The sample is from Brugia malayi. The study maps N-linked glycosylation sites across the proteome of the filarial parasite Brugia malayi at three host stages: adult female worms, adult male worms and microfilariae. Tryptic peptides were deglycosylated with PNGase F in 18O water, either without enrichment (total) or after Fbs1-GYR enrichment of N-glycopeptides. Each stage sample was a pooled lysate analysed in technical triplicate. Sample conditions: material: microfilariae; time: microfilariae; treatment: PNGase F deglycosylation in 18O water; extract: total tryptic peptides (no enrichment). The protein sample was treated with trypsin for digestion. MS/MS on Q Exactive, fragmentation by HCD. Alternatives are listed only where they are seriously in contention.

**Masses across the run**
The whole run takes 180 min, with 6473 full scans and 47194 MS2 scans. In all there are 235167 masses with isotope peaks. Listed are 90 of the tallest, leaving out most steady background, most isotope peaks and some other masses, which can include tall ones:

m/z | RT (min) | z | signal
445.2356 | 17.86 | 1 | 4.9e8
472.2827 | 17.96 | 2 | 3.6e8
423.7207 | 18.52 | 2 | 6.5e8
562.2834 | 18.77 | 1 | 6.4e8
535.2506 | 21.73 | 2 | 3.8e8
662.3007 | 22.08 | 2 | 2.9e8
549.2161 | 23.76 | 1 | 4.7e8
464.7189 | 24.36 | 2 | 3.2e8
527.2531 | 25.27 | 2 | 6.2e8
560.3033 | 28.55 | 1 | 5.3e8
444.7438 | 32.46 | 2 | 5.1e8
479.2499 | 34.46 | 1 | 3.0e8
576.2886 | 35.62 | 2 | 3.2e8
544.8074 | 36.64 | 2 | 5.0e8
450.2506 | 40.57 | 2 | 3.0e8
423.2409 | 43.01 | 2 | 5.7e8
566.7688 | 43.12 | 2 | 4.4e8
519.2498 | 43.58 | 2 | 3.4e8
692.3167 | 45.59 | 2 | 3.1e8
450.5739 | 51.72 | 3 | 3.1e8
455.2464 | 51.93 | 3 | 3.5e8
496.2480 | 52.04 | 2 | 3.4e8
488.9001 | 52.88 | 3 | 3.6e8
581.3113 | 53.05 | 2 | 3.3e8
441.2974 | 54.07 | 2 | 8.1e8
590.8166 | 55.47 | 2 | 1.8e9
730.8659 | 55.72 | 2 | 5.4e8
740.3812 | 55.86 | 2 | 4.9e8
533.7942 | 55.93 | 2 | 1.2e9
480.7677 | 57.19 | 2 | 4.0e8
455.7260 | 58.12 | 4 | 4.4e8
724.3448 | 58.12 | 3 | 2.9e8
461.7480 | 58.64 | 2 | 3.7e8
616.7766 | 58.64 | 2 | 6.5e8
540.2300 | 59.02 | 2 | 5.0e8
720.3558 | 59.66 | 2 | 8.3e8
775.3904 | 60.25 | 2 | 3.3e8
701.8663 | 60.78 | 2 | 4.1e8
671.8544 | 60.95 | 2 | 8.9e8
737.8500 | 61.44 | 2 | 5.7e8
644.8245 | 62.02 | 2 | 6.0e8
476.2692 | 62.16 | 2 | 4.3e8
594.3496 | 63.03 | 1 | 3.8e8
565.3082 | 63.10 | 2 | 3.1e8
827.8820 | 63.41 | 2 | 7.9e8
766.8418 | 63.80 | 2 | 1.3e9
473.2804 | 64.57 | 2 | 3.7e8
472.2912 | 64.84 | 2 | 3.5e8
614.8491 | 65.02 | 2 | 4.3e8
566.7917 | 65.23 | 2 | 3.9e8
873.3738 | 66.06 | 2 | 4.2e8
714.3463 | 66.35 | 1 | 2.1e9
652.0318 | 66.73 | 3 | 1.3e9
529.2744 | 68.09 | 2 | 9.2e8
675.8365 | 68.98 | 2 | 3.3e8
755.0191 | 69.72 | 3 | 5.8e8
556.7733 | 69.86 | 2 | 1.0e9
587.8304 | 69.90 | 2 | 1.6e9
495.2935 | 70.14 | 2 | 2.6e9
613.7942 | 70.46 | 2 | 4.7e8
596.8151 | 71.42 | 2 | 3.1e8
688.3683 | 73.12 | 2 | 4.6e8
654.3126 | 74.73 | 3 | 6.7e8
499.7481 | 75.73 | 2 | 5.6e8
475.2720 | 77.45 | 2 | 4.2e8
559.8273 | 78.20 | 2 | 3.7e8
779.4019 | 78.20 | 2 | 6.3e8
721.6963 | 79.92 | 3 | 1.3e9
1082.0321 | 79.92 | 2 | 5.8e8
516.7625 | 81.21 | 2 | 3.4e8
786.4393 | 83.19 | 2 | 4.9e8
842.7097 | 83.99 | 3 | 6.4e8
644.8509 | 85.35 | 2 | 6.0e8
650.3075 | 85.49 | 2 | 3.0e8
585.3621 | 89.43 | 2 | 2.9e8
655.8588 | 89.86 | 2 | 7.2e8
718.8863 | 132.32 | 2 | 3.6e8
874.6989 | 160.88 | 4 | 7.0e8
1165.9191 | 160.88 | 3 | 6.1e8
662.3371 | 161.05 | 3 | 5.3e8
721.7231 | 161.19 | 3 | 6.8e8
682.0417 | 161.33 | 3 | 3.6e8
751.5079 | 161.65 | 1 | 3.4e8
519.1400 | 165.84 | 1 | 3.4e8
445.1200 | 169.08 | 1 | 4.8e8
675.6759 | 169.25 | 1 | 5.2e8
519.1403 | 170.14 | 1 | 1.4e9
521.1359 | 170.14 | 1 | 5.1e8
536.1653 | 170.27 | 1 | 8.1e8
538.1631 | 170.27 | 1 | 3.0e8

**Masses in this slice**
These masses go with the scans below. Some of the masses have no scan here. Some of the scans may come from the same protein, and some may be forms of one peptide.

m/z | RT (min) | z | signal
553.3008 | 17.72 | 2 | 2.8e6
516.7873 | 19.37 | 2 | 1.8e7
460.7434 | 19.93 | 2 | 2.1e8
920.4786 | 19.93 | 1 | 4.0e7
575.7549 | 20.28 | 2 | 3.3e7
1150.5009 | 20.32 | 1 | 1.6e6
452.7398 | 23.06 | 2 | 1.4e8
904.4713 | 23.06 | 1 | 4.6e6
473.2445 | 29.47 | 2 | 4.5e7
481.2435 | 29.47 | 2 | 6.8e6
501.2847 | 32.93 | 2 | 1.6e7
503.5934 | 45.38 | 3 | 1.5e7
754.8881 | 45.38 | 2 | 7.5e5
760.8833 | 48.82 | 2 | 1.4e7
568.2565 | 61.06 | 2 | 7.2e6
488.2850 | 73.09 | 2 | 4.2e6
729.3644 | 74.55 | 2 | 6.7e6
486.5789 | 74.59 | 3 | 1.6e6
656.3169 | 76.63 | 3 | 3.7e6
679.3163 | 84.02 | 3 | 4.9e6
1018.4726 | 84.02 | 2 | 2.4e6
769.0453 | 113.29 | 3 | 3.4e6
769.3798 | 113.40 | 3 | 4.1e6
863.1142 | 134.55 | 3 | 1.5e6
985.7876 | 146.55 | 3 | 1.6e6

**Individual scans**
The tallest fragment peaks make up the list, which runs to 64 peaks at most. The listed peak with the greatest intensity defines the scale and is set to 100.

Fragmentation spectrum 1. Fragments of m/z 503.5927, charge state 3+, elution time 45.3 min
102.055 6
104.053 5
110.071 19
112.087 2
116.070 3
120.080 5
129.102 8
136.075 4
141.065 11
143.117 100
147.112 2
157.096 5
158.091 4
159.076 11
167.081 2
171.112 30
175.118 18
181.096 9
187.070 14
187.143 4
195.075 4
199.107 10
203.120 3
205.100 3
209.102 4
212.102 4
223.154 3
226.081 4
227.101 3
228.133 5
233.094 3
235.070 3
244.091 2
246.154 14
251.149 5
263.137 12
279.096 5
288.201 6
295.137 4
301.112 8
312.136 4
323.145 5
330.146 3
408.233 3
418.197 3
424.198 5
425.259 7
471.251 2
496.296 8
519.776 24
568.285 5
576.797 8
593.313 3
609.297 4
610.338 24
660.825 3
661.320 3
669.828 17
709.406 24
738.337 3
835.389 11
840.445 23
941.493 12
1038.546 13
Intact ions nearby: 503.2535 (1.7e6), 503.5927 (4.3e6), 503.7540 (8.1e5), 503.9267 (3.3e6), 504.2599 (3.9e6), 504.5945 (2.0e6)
Ions assigned:
y1	175.118
y2	288.201
y3	425.259
y4	496.296
y5	610.338
y6	709.406
y7	840.445
y8	941.493
y8++	471.251
y9	1038.546
y9++	519.776
y10++	576.797
y12++	669.828
b2	171.112
b3	228.133
y1-NH3	158.091
y3-NH3	408.233
y5-NH3	593.313
y10-NH3++	568.285
y12-H2O++	660.825
y12-NH3++	661.320
a2	143.117
internal VG-CO	129.102
internal VG	157.096
internal GE-CO	159.076
internal PT-H2O	181.096
internal GE	187.070
internal PT	199.107
internal TM-CO	205.100
internal AH	209.102
internal NP	212.102
internal HL-CO	223.154
internal EN-H2O	226.081
internal TM	233.094
internal EN	244.091
internal HL	251.149
internal GEN	301.112
internal PTM-H2O	312.136
internal NAH	323.145
internal PTM	330.146
imm E	102.055
imm M	104.053
imm H	110.071
imm R-NH3	112.087
Rank 1: AVGENPTMVNAHLR (very high, 99%)

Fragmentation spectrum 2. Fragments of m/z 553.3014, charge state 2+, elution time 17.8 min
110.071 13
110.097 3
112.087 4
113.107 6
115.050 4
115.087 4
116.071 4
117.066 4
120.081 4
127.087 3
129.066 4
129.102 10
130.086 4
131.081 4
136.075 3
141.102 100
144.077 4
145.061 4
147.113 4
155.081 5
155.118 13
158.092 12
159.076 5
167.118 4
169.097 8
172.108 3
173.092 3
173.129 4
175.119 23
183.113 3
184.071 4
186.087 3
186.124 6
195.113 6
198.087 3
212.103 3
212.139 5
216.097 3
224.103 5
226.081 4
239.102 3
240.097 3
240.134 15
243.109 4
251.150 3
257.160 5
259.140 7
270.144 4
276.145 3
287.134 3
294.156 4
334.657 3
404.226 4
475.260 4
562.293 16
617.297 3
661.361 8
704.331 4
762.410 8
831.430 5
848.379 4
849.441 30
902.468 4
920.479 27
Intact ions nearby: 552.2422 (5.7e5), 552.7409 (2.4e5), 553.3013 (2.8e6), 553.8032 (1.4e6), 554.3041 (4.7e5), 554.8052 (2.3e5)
Ions assigned:
y1	175.119
y4	404.226
y5	475.260
y6	562.293
y7	661.361
y8	762.410
y9	849.441
y10	920.479
b1	186.124
b2	257.160
y1-NH3	158.092
y2-NH3	259.140
y9-H2O	831.430
y10-H2O	902.468
b2-NH3	240.134
internal SAG-H2O	198.087
internal SAG	216.097
internal SAGA	287.134
imm R-NH3	112.087
Rank 1: [Carbamidomethyl]-KASTVSAGATR (moderate, 65%); or K[Carbamidomethyl]ASTVSAGATR (very low, 25%)

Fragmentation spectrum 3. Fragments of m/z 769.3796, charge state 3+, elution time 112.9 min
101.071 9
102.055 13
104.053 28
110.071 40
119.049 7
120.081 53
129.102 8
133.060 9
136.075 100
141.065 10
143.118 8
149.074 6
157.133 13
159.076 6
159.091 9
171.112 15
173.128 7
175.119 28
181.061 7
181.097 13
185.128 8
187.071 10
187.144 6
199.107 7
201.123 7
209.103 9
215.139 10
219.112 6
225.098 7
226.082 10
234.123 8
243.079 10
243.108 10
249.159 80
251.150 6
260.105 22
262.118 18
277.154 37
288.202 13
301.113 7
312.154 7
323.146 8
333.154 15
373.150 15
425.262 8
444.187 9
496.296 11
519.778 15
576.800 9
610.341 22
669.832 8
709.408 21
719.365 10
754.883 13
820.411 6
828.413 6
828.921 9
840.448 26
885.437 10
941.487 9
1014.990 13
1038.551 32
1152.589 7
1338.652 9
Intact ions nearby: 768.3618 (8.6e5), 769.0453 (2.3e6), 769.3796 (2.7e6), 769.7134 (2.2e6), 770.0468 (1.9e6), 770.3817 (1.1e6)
Ions assigned:
y1	175.119
y2	288.202
y3	425.262
y4	496.296
y5	610.341
y6	709.408
y7	840.448
y8	941.487
y9	1038.551
y9++	519.778
y10	1152.589
y10++	576.800
y12	1338.652
y12++	669.832
y13++	719.365
y14++	754.883
y15++	828.413
y16++	885.437
y18++	1014.990
b2	277.154
a2	249.159
internal AV-CO	143.118
internal GE-CO	159.076
internal AV	171.112
internal PT-H2O	181.097
internal GE	187.071
internal PT	199.107
internal AH	209.103
internal FA	219.112
internal NF-CO	234.123
internal QN	243.108
internal HL	251.150
internal MQ	260.105
internal NF	262.118
internal GEN	301.113
internal NAH	323.146
internal NFA	333.154
internal NPTM	444.187
imm Q	101.071
imm E	102.055
imm M	104.053
imm H	110.071
imm F	120.081
imm Y	136.075
y15++ M+1	828.921
Rank 1: YIMQNFAVGENPTMVNAHLR as its M+1 isotope (very high, 99%)

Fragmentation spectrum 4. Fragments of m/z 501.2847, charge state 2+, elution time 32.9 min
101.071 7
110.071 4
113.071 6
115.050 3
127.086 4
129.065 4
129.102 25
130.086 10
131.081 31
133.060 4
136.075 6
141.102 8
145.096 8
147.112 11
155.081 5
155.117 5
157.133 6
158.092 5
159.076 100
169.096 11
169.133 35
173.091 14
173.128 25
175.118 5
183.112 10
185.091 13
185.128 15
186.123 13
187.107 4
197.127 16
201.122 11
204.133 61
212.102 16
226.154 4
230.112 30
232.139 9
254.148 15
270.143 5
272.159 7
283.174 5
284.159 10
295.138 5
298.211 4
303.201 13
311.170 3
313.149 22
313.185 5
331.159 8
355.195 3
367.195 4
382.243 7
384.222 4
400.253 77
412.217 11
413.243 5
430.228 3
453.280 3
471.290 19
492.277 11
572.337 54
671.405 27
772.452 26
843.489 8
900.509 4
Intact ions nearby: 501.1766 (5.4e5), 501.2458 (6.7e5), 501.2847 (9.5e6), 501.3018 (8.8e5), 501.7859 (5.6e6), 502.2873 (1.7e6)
Ions assigned:
y1	147.112
y2	204.133
y3	303.201
y4	400.253
y5	471.290
y6	572.337
y7	671.405
y8	772.452
y9	843.489
y10	900.509
b2	159.076
b3	230.112
b4	331.159
b5	430.228
y1-H2O	129.102
y1-NH3	130.086
y2-H2O	186.123
y2-NH3	187.107
y4-H2O	382.243
y9-H2O++	413.243
b3-H2O	212.102
b4-H2O	313.149
b5-H2O	412.217
a2	131.081
parent-H2O++	492.277
internal GA-CO	101.071
internal GA	129.065
internal AP-CO	141.102
internal AT-CO	145.096
internal AT-H2O	155.081
internal AP	169.096
internal PV-CO	169.133
internal AT	173.091
internal TV-CO	173.128
internal TV-H2O	183.112
internal PV	197.127
internal TV	201.122
internal PVG	254.148
internal TAP	270.143
internal ATV	272.159
Rank 1: TGATVTAPVGK (very high, 99%)

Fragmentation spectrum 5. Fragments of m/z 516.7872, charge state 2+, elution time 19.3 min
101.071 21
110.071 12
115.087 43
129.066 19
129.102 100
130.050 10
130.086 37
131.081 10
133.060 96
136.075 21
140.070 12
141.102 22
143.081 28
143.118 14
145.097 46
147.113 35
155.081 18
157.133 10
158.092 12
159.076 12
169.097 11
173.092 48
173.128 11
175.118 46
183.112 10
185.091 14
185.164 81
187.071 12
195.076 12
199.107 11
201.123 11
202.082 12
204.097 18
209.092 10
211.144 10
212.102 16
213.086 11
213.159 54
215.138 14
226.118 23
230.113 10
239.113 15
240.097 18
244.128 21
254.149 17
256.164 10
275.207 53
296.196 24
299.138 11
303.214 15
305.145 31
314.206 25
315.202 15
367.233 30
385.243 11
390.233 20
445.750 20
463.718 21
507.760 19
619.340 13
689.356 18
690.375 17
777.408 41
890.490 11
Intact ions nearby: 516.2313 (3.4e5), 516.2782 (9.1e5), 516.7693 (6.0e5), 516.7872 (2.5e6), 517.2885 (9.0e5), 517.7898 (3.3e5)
Ions assigned:
y1	147.113
y2	275.207
y3	390.233
y5	619.340
y6	690.375
y7	777.408
y8	890.490
y8++	445.750
b2	143.081
b3	256.164
y1-H2O	129.102
y1-NH3	130.086
a2	115.087
imm Q	101.071
Rank 1: AALSATQDKK (very high, 99%)

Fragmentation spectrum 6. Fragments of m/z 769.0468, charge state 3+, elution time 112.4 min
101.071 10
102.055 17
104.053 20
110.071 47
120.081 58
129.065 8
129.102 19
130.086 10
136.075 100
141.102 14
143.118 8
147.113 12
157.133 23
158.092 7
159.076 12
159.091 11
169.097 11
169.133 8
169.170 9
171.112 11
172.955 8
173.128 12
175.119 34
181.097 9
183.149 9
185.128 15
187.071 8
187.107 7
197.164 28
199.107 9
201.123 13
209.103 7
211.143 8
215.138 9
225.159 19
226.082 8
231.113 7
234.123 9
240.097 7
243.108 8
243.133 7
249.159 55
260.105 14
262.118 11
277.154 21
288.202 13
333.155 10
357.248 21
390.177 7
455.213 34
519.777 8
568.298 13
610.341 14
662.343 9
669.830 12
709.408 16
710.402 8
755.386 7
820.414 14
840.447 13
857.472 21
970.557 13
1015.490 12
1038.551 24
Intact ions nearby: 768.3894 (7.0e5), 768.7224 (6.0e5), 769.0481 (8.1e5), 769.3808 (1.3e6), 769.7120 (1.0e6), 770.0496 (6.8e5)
Against scan 1, the neutral mass is about 796.36 Da heavier. Recurring here: scan 1's y1, y2, y5, y6, y7, y9, y9++ and y12++.
Ions assigned:
y1	175.119
y2	288.202
y5	610.341
y6	709.408
y7	840.447
y9	1038.551
y9++	519.777
y12++	669.830
b2	277.154
y1-NH3	158.092
a2	249.159
internal AV-CO	143.118
internal GE-CO	159.076
internal AV	171.112
internal PT-H2O	181.097
internal GE	187.071
internal PT	199.107
internal AH	209.103
internal NF-CO	234.123
internal QN	243.108
internal MQ	260.105
internal NF	262.118
internal NFA	333.155
internal QNF	390.177
imm Q	101.071
imm E	102.055
imm M	104.053
imm H	110.071
imm F	120.081
imm Y	136.075
Rank 1: YIMQNFAVGENPTMVNAHLR (high, 90%)

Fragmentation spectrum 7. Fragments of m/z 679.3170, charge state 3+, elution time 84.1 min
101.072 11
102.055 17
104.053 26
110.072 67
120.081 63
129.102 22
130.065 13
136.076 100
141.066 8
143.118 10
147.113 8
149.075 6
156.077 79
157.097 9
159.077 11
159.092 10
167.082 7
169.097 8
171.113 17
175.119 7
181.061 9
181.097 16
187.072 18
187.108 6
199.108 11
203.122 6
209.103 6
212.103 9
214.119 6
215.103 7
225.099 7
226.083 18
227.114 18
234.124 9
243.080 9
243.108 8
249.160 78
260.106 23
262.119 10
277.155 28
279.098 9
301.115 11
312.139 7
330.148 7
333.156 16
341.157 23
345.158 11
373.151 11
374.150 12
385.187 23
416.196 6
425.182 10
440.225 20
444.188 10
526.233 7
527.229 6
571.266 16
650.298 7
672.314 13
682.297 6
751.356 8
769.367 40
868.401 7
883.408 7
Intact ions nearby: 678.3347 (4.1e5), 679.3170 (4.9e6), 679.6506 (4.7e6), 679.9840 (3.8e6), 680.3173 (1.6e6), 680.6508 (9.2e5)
Relative to scan 6, this peptide measures about 269.19 Da lighter. Recurring here: that scan's b2. Shifted by that mass, divided by the ion's charge: that scan's y5 to 341.157 (y3 here), y6 to 440.225 (y4 here), y7 to 571.266 (y5 here), y9 to 769.367 (y7 here), y9++ to 385.187 (y7++ here).
Ions assigned:
y1	156.077
y2	227.114
y3	341.157
y4	440.225
y5	571.266
y6	672.314
y7	769.367
y7++	385.187
y8	883.408
b2	277.155
b5	650.298
b7	868.401
y2-H2O	209.103
y4-NH3++	212.103
y7-H2O	751.356
y10-H2O++	526.233
a2	249.160
internal VG-CO	129.102
internal AV-CO	143.118
internal VG	157.097
internal GE-CO	159.077
internal AV	171.113
internal PT-H2O	181.097
internal GE	187.072
internal PT	199.108
internal VN	214.119
internal NF-CO	234.124
internal QN	243.108
internal MQ	260.106
internal NF	262.119
internal GEN	301.115
internal PTM-H2O	312.139
internal PTM	330.148
internal NFA	333.156
internal MVN	345.158
internal MQN	374.150
internal MVNA	416.196
imm Q	101.072
imm E	102.055
imm M	104.053
imm H	110.072
imm F	120.081
imm Y	136.076
Rank 1: YIMQNFAVGENPTMVNAH (very high, 99%)

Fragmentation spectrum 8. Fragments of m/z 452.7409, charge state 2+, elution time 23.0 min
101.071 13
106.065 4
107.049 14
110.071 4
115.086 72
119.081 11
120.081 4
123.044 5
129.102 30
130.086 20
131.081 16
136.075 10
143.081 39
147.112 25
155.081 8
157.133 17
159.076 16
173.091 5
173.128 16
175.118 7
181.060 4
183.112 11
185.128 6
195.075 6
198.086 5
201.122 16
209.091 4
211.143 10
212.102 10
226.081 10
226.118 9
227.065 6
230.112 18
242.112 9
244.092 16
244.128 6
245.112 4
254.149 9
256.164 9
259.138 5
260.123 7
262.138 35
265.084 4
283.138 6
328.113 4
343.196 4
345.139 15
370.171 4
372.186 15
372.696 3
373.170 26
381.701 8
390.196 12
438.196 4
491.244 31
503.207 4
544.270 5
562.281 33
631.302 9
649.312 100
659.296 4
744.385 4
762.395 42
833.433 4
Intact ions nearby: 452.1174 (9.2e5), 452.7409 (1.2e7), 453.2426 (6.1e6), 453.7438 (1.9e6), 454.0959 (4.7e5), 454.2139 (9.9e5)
Against scan 5, the neutral mass is about 128.09 Da lighter. Shared peaks include scan 5's b2, b3 and y1. Shifted by that mass: scan 5's y3 to 262.138 (y2 here), y5 to 491.244 (y4 here), y6 to 562.281 (y5 here), y7 to 649.312 (y6 here), y8 to 762.395 (y7 here).
Ions assigned:
y1	147.112
y2	262.138
y3	390.196
y4	491.244
y5	562.281
y6	649.312
y7	762.395
y7++	381.701
y8	833.433
b2	143.081
b3	256.164
b4	343.196
y1-H2O	129.102
y1-NH3	130.086
y2-H2O	244.128
y2-NH3	245.112
y3-H2O	372.186
y3-NH3	373.170
y5-H2O	544.270
y6-H2O	631.302
y7-H2O	744.385
y7-H2O++	372.696
a2	115.086
internal SA-CO	131.081
internal AT-H2O	155.081
internal AL-CO	157.133
internal SA	159.076
internal AT	173.091
internal LS-CO	173.128
internal LS-H2O	183.112
internal AL	185.128
internal LS	201.122
internal TQ-H2O	212.102
internal TQ	230.112
internal SAT-H2O	242.112
internal QD	244.092
internal SAT	260.123
internal TQD	345.139
imm Q	101.071
Rank 1: AALSATQDK (very high, 99%)

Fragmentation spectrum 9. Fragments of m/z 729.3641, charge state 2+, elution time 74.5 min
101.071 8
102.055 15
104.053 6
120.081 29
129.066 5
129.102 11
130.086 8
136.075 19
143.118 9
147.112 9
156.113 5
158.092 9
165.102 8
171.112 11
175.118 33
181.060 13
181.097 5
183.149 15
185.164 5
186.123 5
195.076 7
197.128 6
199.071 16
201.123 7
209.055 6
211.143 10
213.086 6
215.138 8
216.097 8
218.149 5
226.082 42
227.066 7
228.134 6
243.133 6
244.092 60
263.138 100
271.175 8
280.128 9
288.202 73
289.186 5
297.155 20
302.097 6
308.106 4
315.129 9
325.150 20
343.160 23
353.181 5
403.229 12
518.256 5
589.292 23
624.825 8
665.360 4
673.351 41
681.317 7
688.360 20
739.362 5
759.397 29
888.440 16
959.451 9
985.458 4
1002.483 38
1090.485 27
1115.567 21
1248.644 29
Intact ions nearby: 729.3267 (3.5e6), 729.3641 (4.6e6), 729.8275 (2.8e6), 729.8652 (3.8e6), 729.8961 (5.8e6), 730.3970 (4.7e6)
Ions assigned:
y1	175.118
y2	288.202
y3	403.229
y4	518.256
y5	589.292
y6	688.360
y7	759.397
y8	888.440
y9	1002.483
y10	1115.567
b2	244.092
b3	343.160
y1-NH3	158.092
y2-NH3	271.175
y9-NH3	985.458
b2-H2O	226.082
b2-NH3	227.066
b3-H2O	325.150
b6-H2O	681.317
a1	102.055
a2	216.097
internal AV-CO	143.118
internal AV	171.112
internal LN	228.134
internal ADD	302.097
internal NEA	315.129
Rank 1: ENVLNEAVADDLR (very high, 99%)

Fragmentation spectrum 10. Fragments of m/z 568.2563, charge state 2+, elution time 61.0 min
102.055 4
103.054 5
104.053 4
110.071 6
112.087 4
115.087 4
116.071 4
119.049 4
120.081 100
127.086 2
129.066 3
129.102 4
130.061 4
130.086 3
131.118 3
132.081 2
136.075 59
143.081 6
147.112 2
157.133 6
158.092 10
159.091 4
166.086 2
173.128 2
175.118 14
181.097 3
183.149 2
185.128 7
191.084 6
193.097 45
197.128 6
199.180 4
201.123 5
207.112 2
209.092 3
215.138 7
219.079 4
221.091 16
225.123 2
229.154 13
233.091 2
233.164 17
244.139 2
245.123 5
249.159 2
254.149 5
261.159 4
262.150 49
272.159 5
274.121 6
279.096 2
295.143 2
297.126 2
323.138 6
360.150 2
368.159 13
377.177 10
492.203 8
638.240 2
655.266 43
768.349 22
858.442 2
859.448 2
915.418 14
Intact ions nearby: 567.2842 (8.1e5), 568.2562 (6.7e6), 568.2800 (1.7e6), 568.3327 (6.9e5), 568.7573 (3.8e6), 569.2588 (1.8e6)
Ions assigned:
y1	175.118
y2	262.150
y3	377.177
y4	492.203
y5	655.266
y6	768.349
y7	915.418
b2	221.091
b3	368.159
y1-NH3	158.092
y2-H2O	244.139
y2-NH3	245.123
y3-NH3	360.150
y5-NH3	638.240
a2	193.097
internal FI-CO	233.164
internal FI	261.159
internal YD	279.096
imm R-NH3	112.087
imm F	120.081
imm Y	136.075
Rank 1: GYFIYDDSR (very high, 99%)

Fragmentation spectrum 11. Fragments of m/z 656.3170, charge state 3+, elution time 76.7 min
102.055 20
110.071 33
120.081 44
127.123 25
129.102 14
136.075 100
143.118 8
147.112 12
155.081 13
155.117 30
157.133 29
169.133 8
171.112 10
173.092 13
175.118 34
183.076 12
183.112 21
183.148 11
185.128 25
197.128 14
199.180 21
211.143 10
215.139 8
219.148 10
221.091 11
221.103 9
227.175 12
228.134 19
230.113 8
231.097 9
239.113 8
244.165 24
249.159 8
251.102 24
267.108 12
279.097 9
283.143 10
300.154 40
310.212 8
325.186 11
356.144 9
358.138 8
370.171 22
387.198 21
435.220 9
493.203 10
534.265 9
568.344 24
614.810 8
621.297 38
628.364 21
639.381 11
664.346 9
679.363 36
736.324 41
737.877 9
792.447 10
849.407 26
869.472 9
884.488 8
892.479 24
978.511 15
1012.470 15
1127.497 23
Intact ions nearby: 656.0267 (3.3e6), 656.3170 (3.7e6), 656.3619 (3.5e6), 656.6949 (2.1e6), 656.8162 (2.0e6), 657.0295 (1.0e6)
Ions assigned:
y1	147.112
y8	884.488
y12++	614.810
y13++	664.346
y14++	737.877
y1-H2O	129.102
b2-H2O	183.076
a1	102.055
a2	173.092
internal ASA	230.113
imm H	110.071
imm F	120.081
imm Y	136.075
Rank 1: EAEYFVASDASAIVEHTK (high, 90%)

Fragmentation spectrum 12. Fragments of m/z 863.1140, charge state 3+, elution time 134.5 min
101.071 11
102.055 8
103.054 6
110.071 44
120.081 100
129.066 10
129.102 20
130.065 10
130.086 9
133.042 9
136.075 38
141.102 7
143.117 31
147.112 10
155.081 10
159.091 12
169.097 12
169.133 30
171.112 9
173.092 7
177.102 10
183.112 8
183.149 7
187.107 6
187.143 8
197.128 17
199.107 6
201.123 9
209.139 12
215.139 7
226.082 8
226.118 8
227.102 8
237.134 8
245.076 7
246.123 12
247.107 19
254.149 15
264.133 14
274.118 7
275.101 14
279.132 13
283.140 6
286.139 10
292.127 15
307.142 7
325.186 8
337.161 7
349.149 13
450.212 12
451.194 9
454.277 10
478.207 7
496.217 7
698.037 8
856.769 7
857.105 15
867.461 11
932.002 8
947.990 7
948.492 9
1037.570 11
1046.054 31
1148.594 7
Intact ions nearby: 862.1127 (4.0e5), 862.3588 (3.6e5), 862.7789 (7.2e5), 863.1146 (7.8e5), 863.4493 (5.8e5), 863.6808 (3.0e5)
Ions assigned:
y1	147.112
y4	454.277
y8	867.461
y10	1037.570
y19++	947.990
y21++	1046.054
b2	292.127
b3	349.149
b4	496.217
y1-H2O	129.102
y1-NH3	130.086
y2-NH3	201.123
b2-H2O	274.118
b2-NH3	275.101
b4-H2O	478.207
a1	101.071
a2	264.133
parent-H2O+++	856.769
parent-NH3+++	857.105
internal GA	129.066
internal GI-CO	143.117
internal AT-H2O	155.081
internal PV-CO	169.133
internal GI	171.112
internal AT	173.092
internal TL-CO	187.143
internal PV	197.128
internal HV-CO	209.139
internal TL	215.139
internal HV	237.134
internal DE	245.076
internal PVG	254.149
internal EVG	286.139
internal PVGA	325.186
internal AQH	337.161
imm E	102.055
imm H	110.071
imm F	120.081
imm Y	136.075
y19++ M+1	948.492
Rank 1: QYGFPVGAATLTDEVGIDVAQHVAK as its M+1 isotope (high, 90%)

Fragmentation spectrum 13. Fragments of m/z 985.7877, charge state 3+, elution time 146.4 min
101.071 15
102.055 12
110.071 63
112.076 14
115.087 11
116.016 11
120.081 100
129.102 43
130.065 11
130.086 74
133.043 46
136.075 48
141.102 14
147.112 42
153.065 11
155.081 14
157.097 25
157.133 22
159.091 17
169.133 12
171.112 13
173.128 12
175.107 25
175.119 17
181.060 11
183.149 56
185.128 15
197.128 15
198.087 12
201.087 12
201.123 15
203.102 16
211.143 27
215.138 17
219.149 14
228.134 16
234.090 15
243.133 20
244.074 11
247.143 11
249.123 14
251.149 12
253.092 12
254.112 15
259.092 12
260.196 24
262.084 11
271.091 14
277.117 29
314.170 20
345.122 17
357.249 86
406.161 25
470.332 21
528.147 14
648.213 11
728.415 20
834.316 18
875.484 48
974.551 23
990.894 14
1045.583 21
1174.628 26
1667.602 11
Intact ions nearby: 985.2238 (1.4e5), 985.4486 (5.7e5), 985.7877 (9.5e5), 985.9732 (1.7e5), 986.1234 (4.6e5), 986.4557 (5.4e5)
Ions assigned:
y1	147.112
y2	260.196
y3	357.249
y4	470.332
y6	728.415
y7	875.484
y8	974.551
y9	1045.583
y10	1174.628
b2	203.102
b14++	834.316
b17++	990.894
y1-H2O	129.102
y1-NH3	130.086
b3-H2O	345.122
a2	175.107
internal AI-CO	157.133
internal VA	171.112
internal LP-CO	183.149
internal AI	185.128
internal EA	201.087
internal LP	211.143
internal IE-CO	215.138
internal VF-CO	219.149
internal TC[Carbamidomethyl]-CO	234.090
internal IE	243.133
internal TC[Carbamidomethyl]-H2O	244.074
internal VF	247.143
internal FE-CO	249.123
internal LH	251.149
internal HD	253.092
internal EE	259.092
internal TC[Carbamidomethyl]	262.084
internal FE	277.117
internal AIE	314.170
internal FEE	406.161
internal HDC[Carbamidomethyl]D	528.147
imm E	102.055
imm H	110.071
imm F	120.081
imm C(cam)	133.043
imm Y	136.075
Rank 1: TTC[Carbamidomethyl]TYDDLHDC[Carbamidomethyl]DVAIEAVFEELPLK as its M+1 isotope (high, 90%)

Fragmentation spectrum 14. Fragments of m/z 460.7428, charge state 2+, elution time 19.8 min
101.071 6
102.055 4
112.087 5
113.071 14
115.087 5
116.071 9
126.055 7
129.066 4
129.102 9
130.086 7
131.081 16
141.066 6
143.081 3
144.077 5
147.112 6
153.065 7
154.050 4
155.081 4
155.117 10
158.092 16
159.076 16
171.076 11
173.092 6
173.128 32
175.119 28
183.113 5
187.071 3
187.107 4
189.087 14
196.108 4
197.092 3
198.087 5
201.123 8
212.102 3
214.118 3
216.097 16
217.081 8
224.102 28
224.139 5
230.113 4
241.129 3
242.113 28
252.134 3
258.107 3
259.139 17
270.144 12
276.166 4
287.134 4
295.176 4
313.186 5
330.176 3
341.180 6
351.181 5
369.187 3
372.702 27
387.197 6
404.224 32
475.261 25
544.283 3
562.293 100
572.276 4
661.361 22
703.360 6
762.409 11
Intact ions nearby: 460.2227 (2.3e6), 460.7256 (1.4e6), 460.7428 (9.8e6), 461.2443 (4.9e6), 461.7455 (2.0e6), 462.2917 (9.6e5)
Ions assigned:
y1	175.119
y2	276.166
y4	404.224
y5	475.261
y6	562.293
y7	661.361
y8	762.409
b2	159.076
y1-NH3	158.092
y2-NH3	259.139
y3-NH3	330.176
y4-NH3	387.197
y6-H2O	544.283
y8-H2O++	372.702
b2-H2O	141.066
b3-H2O	242.113
b4-H2O	341.180
a2	131.081
internal AG-CO	101.071
internal AG	129.066
internal AT-H2O	155.081
internal ST-H2O	171.076
internal AT	173.092
internal TV-CO	173.128
internal TV-H2O	183.113
internal VS	187.107
internal ST	189.087
internal SAG-H2O	198.087
internal TV	201.123
internal GAT-H2O	212.102
internal SAG	216.097
internal GAT	230.113
internal SAGA	287.134
imm R-NH3	112.087
Rank 1: ASTVSAGATR (very high, 99%)

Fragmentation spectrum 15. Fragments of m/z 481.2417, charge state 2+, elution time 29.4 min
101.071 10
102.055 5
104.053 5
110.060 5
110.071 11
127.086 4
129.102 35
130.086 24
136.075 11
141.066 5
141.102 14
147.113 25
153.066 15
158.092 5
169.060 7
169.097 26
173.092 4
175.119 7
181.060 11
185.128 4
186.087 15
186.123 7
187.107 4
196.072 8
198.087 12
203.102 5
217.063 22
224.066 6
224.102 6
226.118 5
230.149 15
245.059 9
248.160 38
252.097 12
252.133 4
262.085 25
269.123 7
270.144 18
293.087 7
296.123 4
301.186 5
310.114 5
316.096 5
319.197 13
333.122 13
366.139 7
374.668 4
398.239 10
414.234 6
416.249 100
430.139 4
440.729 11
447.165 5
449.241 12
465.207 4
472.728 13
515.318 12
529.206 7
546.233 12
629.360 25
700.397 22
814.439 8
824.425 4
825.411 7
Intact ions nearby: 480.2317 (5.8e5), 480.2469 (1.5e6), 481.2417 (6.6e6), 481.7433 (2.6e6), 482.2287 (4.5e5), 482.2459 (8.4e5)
Ions assigned:
y1	147.113
y2	248.160
y3	319.197
y4	416.249
y5	515.318
y6	629.360
y7	700.397
y8	814.439
b2	262.085
b3	333.122
b4	447.165
b5	546.233
y1-H2O	129.102
y1-NH3	130.086
y2-H2O	230.149
y3-H2O	301.186
y4-H2O	398.239
b2-CH4SO	198.087
b2-NH3	245.059
b3-CH4SO	269.123
b3-NH3	316.096
b4-NH3	430.139
b5-NH3	529.206
parent-CH4SO++	449.241
parent-NH3++	472.728
internal PA-CO	141.102
internal NA-CO	158.092
internal PA	169.097
internal AT	173.092
internal NA	186.087
internal PAT-H2O	252.133
internal PAT	270.144
imm M	104.053
Rank 1: M[Oxidation]NANVPATK (very high, 99%)

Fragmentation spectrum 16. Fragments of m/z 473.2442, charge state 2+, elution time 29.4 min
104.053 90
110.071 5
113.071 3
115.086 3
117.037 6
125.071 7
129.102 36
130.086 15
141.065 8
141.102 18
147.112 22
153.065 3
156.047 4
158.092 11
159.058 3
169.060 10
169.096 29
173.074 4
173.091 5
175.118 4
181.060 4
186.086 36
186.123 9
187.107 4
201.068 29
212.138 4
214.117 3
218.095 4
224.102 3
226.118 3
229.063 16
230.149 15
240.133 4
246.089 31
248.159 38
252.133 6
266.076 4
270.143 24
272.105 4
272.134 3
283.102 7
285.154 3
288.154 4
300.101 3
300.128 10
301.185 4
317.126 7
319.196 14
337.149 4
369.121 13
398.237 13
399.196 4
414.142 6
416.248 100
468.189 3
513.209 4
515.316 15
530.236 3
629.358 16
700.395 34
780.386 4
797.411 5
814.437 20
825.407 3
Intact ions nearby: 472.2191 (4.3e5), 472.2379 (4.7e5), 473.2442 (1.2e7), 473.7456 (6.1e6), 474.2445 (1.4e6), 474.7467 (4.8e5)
Compared with scan 15, the neutral mass is about 16.00 Da lighter. The peaks in common include scan 15's y1, y2, y3, y4, y5, y6, y7 and y8. Moved by the same mass: scan 15's b2 to 246.089, b3 to 317.126, b5 to 530.236.
Ions assigned:
y1	147.112
y2	248.159
y3	319.196
y4	416.248
y5	515.316
y6	629.358
y7	700.395
y8	814.437
b2	246.089
b3	317.126
b5	530.236
y1-H2O	129.102
y1-NH3	130.086
y2-H2O	230.149
y3-H2O	301.185
y4-H2O	398.237
y8-NH3	797.411
b2-NH3	229.063
b3-NH3	300.101
b4-NH3	414.142
b5-NH3	513.209
a2	218.095
internal PA-CO	141.102
internal NA-CO	158.092
internal PA	169.096
internal AT	173.091
internal NA	186.086
internal NV-CO	186.123
internal NV	214.117
internal PAT-H2O	252.133
internal PAT	270.143
internal ANV	285.154
internal NAN	300.128
internal NANV	399.196
imm M	104.053
Rank 1: MNANVPATK (very high, 99%)

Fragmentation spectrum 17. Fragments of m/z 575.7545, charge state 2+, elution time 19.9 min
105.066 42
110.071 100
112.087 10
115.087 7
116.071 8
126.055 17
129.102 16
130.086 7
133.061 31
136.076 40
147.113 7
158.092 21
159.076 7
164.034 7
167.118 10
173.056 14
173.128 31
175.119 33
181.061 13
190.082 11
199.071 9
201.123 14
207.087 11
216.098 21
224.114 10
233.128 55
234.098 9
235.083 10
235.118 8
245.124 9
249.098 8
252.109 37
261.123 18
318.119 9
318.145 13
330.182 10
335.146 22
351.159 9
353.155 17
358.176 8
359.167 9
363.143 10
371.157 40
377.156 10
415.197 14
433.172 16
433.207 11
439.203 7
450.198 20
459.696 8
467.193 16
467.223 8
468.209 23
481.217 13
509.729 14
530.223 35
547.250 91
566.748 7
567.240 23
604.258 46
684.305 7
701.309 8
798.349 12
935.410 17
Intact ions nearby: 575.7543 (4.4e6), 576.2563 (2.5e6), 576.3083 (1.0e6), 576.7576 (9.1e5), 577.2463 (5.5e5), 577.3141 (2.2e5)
Ions assigned:
y1	133.061
y2	190.082
y4	450.198
y5	547.250
y6	684.305
y8	935.410
y8++	468.209
b2	216.098
b3	353.155
b5	604.258
b6	701.309
b6++	351.159
b8++	481.217
b9++	509.729
y2-NH3	173.056
y4-NH3	433.172
y5-NH3	530.223
y8-NH3++	459.696
b2-NH3	199.071
b3-H2O	335.146
parent-H2O++	566.748
parent-NH3++	567.240
internal HN-CO	224.114
internal PY-CO	233.128
internal HP	235.118
internal HN	252.109
internal PY	261.123
internal PYG	318.145
internal PPY	358.176
internal PPYG	415.197
imm H	110.071
imm Y	136.076
Rank 1: SQHNHPPYGN (very high, 99%)

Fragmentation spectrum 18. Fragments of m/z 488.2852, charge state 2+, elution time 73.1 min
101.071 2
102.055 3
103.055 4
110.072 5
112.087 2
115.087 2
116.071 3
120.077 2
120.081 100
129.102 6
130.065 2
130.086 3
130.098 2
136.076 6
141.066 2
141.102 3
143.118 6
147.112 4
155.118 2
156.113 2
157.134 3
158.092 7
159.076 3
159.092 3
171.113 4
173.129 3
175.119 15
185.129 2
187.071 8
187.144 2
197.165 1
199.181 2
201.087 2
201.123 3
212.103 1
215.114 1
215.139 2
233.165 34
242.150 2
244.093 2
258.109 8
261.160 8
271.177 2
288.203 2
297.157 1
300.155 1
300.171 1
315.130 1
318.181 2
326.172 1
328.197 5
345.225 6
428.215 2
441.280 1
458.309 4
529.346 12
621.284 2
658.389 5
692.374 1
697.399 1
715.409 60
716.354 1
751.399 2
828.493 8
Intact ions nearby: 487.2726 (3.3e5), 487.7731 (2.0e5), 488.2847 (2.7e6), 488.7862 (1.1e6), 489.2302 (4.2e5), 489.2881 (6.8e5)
Ions assigned:
y1	175.119
y2	288.203
y3	345.225
y4	458.309
y5	529.346
y6	658.389
y7	715.409
y8	828.493
b2	261.160
b3	318.181
y1-NH3	158.092
y2-NH3	271.177
y3-NH3	328.197
y4-NH3	441.280
y7-H2O	697.399
b3-H2O	300.171
a2	233.165
internal LG-CO	143.118
internal AL-CO	157.134
internal GE-CO	159.076
internal LG	171.113
internal AL	185.129
internal GE	187.071
internal EA	201.087
internal ALG	242.150
internal GEA	258.109
internal LGE	300.155
imm E	102.055
imm R-NH3	112.087
imm F	120.081
Rank 1: FLGEALGLR (very high, 99%)

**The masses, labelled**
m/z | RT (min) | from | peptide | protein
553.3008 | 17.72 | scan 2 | [Carbamidomethyl]-KASTVSAGATR (site uncertain) | Linker histone H1 and H5 family protein (A8NJZ5)
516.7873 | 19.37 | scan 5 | AALSATQDKK | Linker histone H1 and H5 family protein (A8NJZ5)
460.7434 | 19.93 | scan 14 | ASTVSAGATR | Linker histone H1 and H5 family protein (A8NJZ5)
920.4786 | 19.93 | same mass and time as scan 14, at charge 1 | ASTVSAGATR | Linker histone H1 and H5 family protein (A8NJZ5)
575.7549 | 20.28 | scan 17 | SQHNHPPYGN | Linker histone H1 and H5 family protein (A8NJZ5)
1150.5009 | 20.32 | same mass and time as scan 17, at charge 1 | SQHNHPPYGN | Linker histone H1 and H5 family protein (A8NJZ5)
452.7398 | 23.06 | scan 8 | AALSATQDK | Linker histone H1 and H5 family protein (A8NJZ5)
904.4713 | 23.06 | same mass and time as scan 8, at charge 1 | AALSATQDK | Linker histone H1 and H5 family protein (A8NJZ5)
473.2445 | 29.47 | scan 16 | MNANVPATK | Linker histone H1 and H5 family protein (A8NJZ5)
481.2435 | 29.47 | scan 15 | M[Oxidation]NANVPATK | Linker histone H1 and H5 family protein (A8NJZ5)
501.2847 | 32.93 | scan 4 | TGATVTAPVGK | Linker histone H1 and H5 family protein (A8NJZ5)
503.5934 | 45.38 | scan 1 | AVGENPTMVNAHLR | Linker histone H1 and H5 family protein (A8NJZ5)
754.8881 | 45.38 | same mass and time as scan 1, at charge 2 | AVGENPTMVNAHLR | Linker histone H1 and H5 family protein (A8NJZ5)
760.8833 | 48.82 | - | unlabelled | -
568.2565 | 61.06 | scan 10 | GYFIYDDSR | Trifunctional enzyme subunit alpha, mitochondrial (A0A0H5S3R4)
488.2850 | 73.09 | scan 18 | FLGEALGLR | Trifunctional enzyme subunit alpha, mitochondrial (A0A0H5S3R4)
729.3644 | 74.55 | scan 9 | ENVLNEAVADDLR | Trifunctional enzyme subunit alpha, mitochondrial (A0A0H5S3R4)
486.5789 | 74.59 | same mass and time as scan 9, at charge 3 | ENVLNEAVADDLR | Trifunctional enzyme subunit alpha, mitochondrial (A0A0H5S3R4)
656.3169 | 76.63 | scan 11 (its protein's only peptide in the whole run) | EAEYFVASDASAIVEHTK | glutamine--fructose-6-phosphate transaminase (isomerizing) (A0A158PUC7) (rests on one peptide)
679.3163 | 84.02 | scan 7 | YIMQNFAVGENPTMVNAH | Linker histone H1 and H5 family protein (A8NJZ5)
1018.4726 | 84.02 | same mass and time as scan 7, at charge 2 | YIMQNFAVGENPTMVNAH | Linker histone H1 and H5 family protein (A8NJZ5)
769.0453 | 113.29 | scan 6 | YIMQNFAVGENPTMVNAHLR | Linker histone H1 and H5 family protein (A8NJZ5)
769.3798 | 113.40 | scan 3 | YIMQNFAVGENPTMVNAHLR as its M+1 isotope | Linker histone H1 and H5 family protein (A8NJZ5)
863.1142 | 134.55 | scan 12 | QYGFPVGAATLTDEVGIDVAQHVAK as its M+1 isotope | Trifunctional enzyme subunit alpha, mitochondrial (A0A0H5S3R4)
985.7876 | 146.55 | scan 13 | TTC[Carbamidomethyl]TYDDLHDC[Carbamidomethyl]DVAIEAVFEELPLK as its M+1 isotope | Trifunctional enzyme subunit alpha, mitochondrial (A0A0H5S3R4)

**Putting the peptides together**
- Scans 1, 2, 3, 4, 5, 6, 7, 8, 14, 15, 16 and 17: 10 peptides of Linker histone H1 and H5 family protein (Bm1_04110, A8NJZ5). These scans cover residues 27-37, 46-54, 62-71, 75-84, 94-113 and 197-207 of its 243 residues.
- Scans 9, 10, 12, 13 and 18: 5 peptides of Trifunctional enzyme subunit alpha, mitochondrial (Bm2467, A0A0H5S3R4). These scans cover residues 81-93, 430-454, 576-609 and 634-642 of its 768 residues.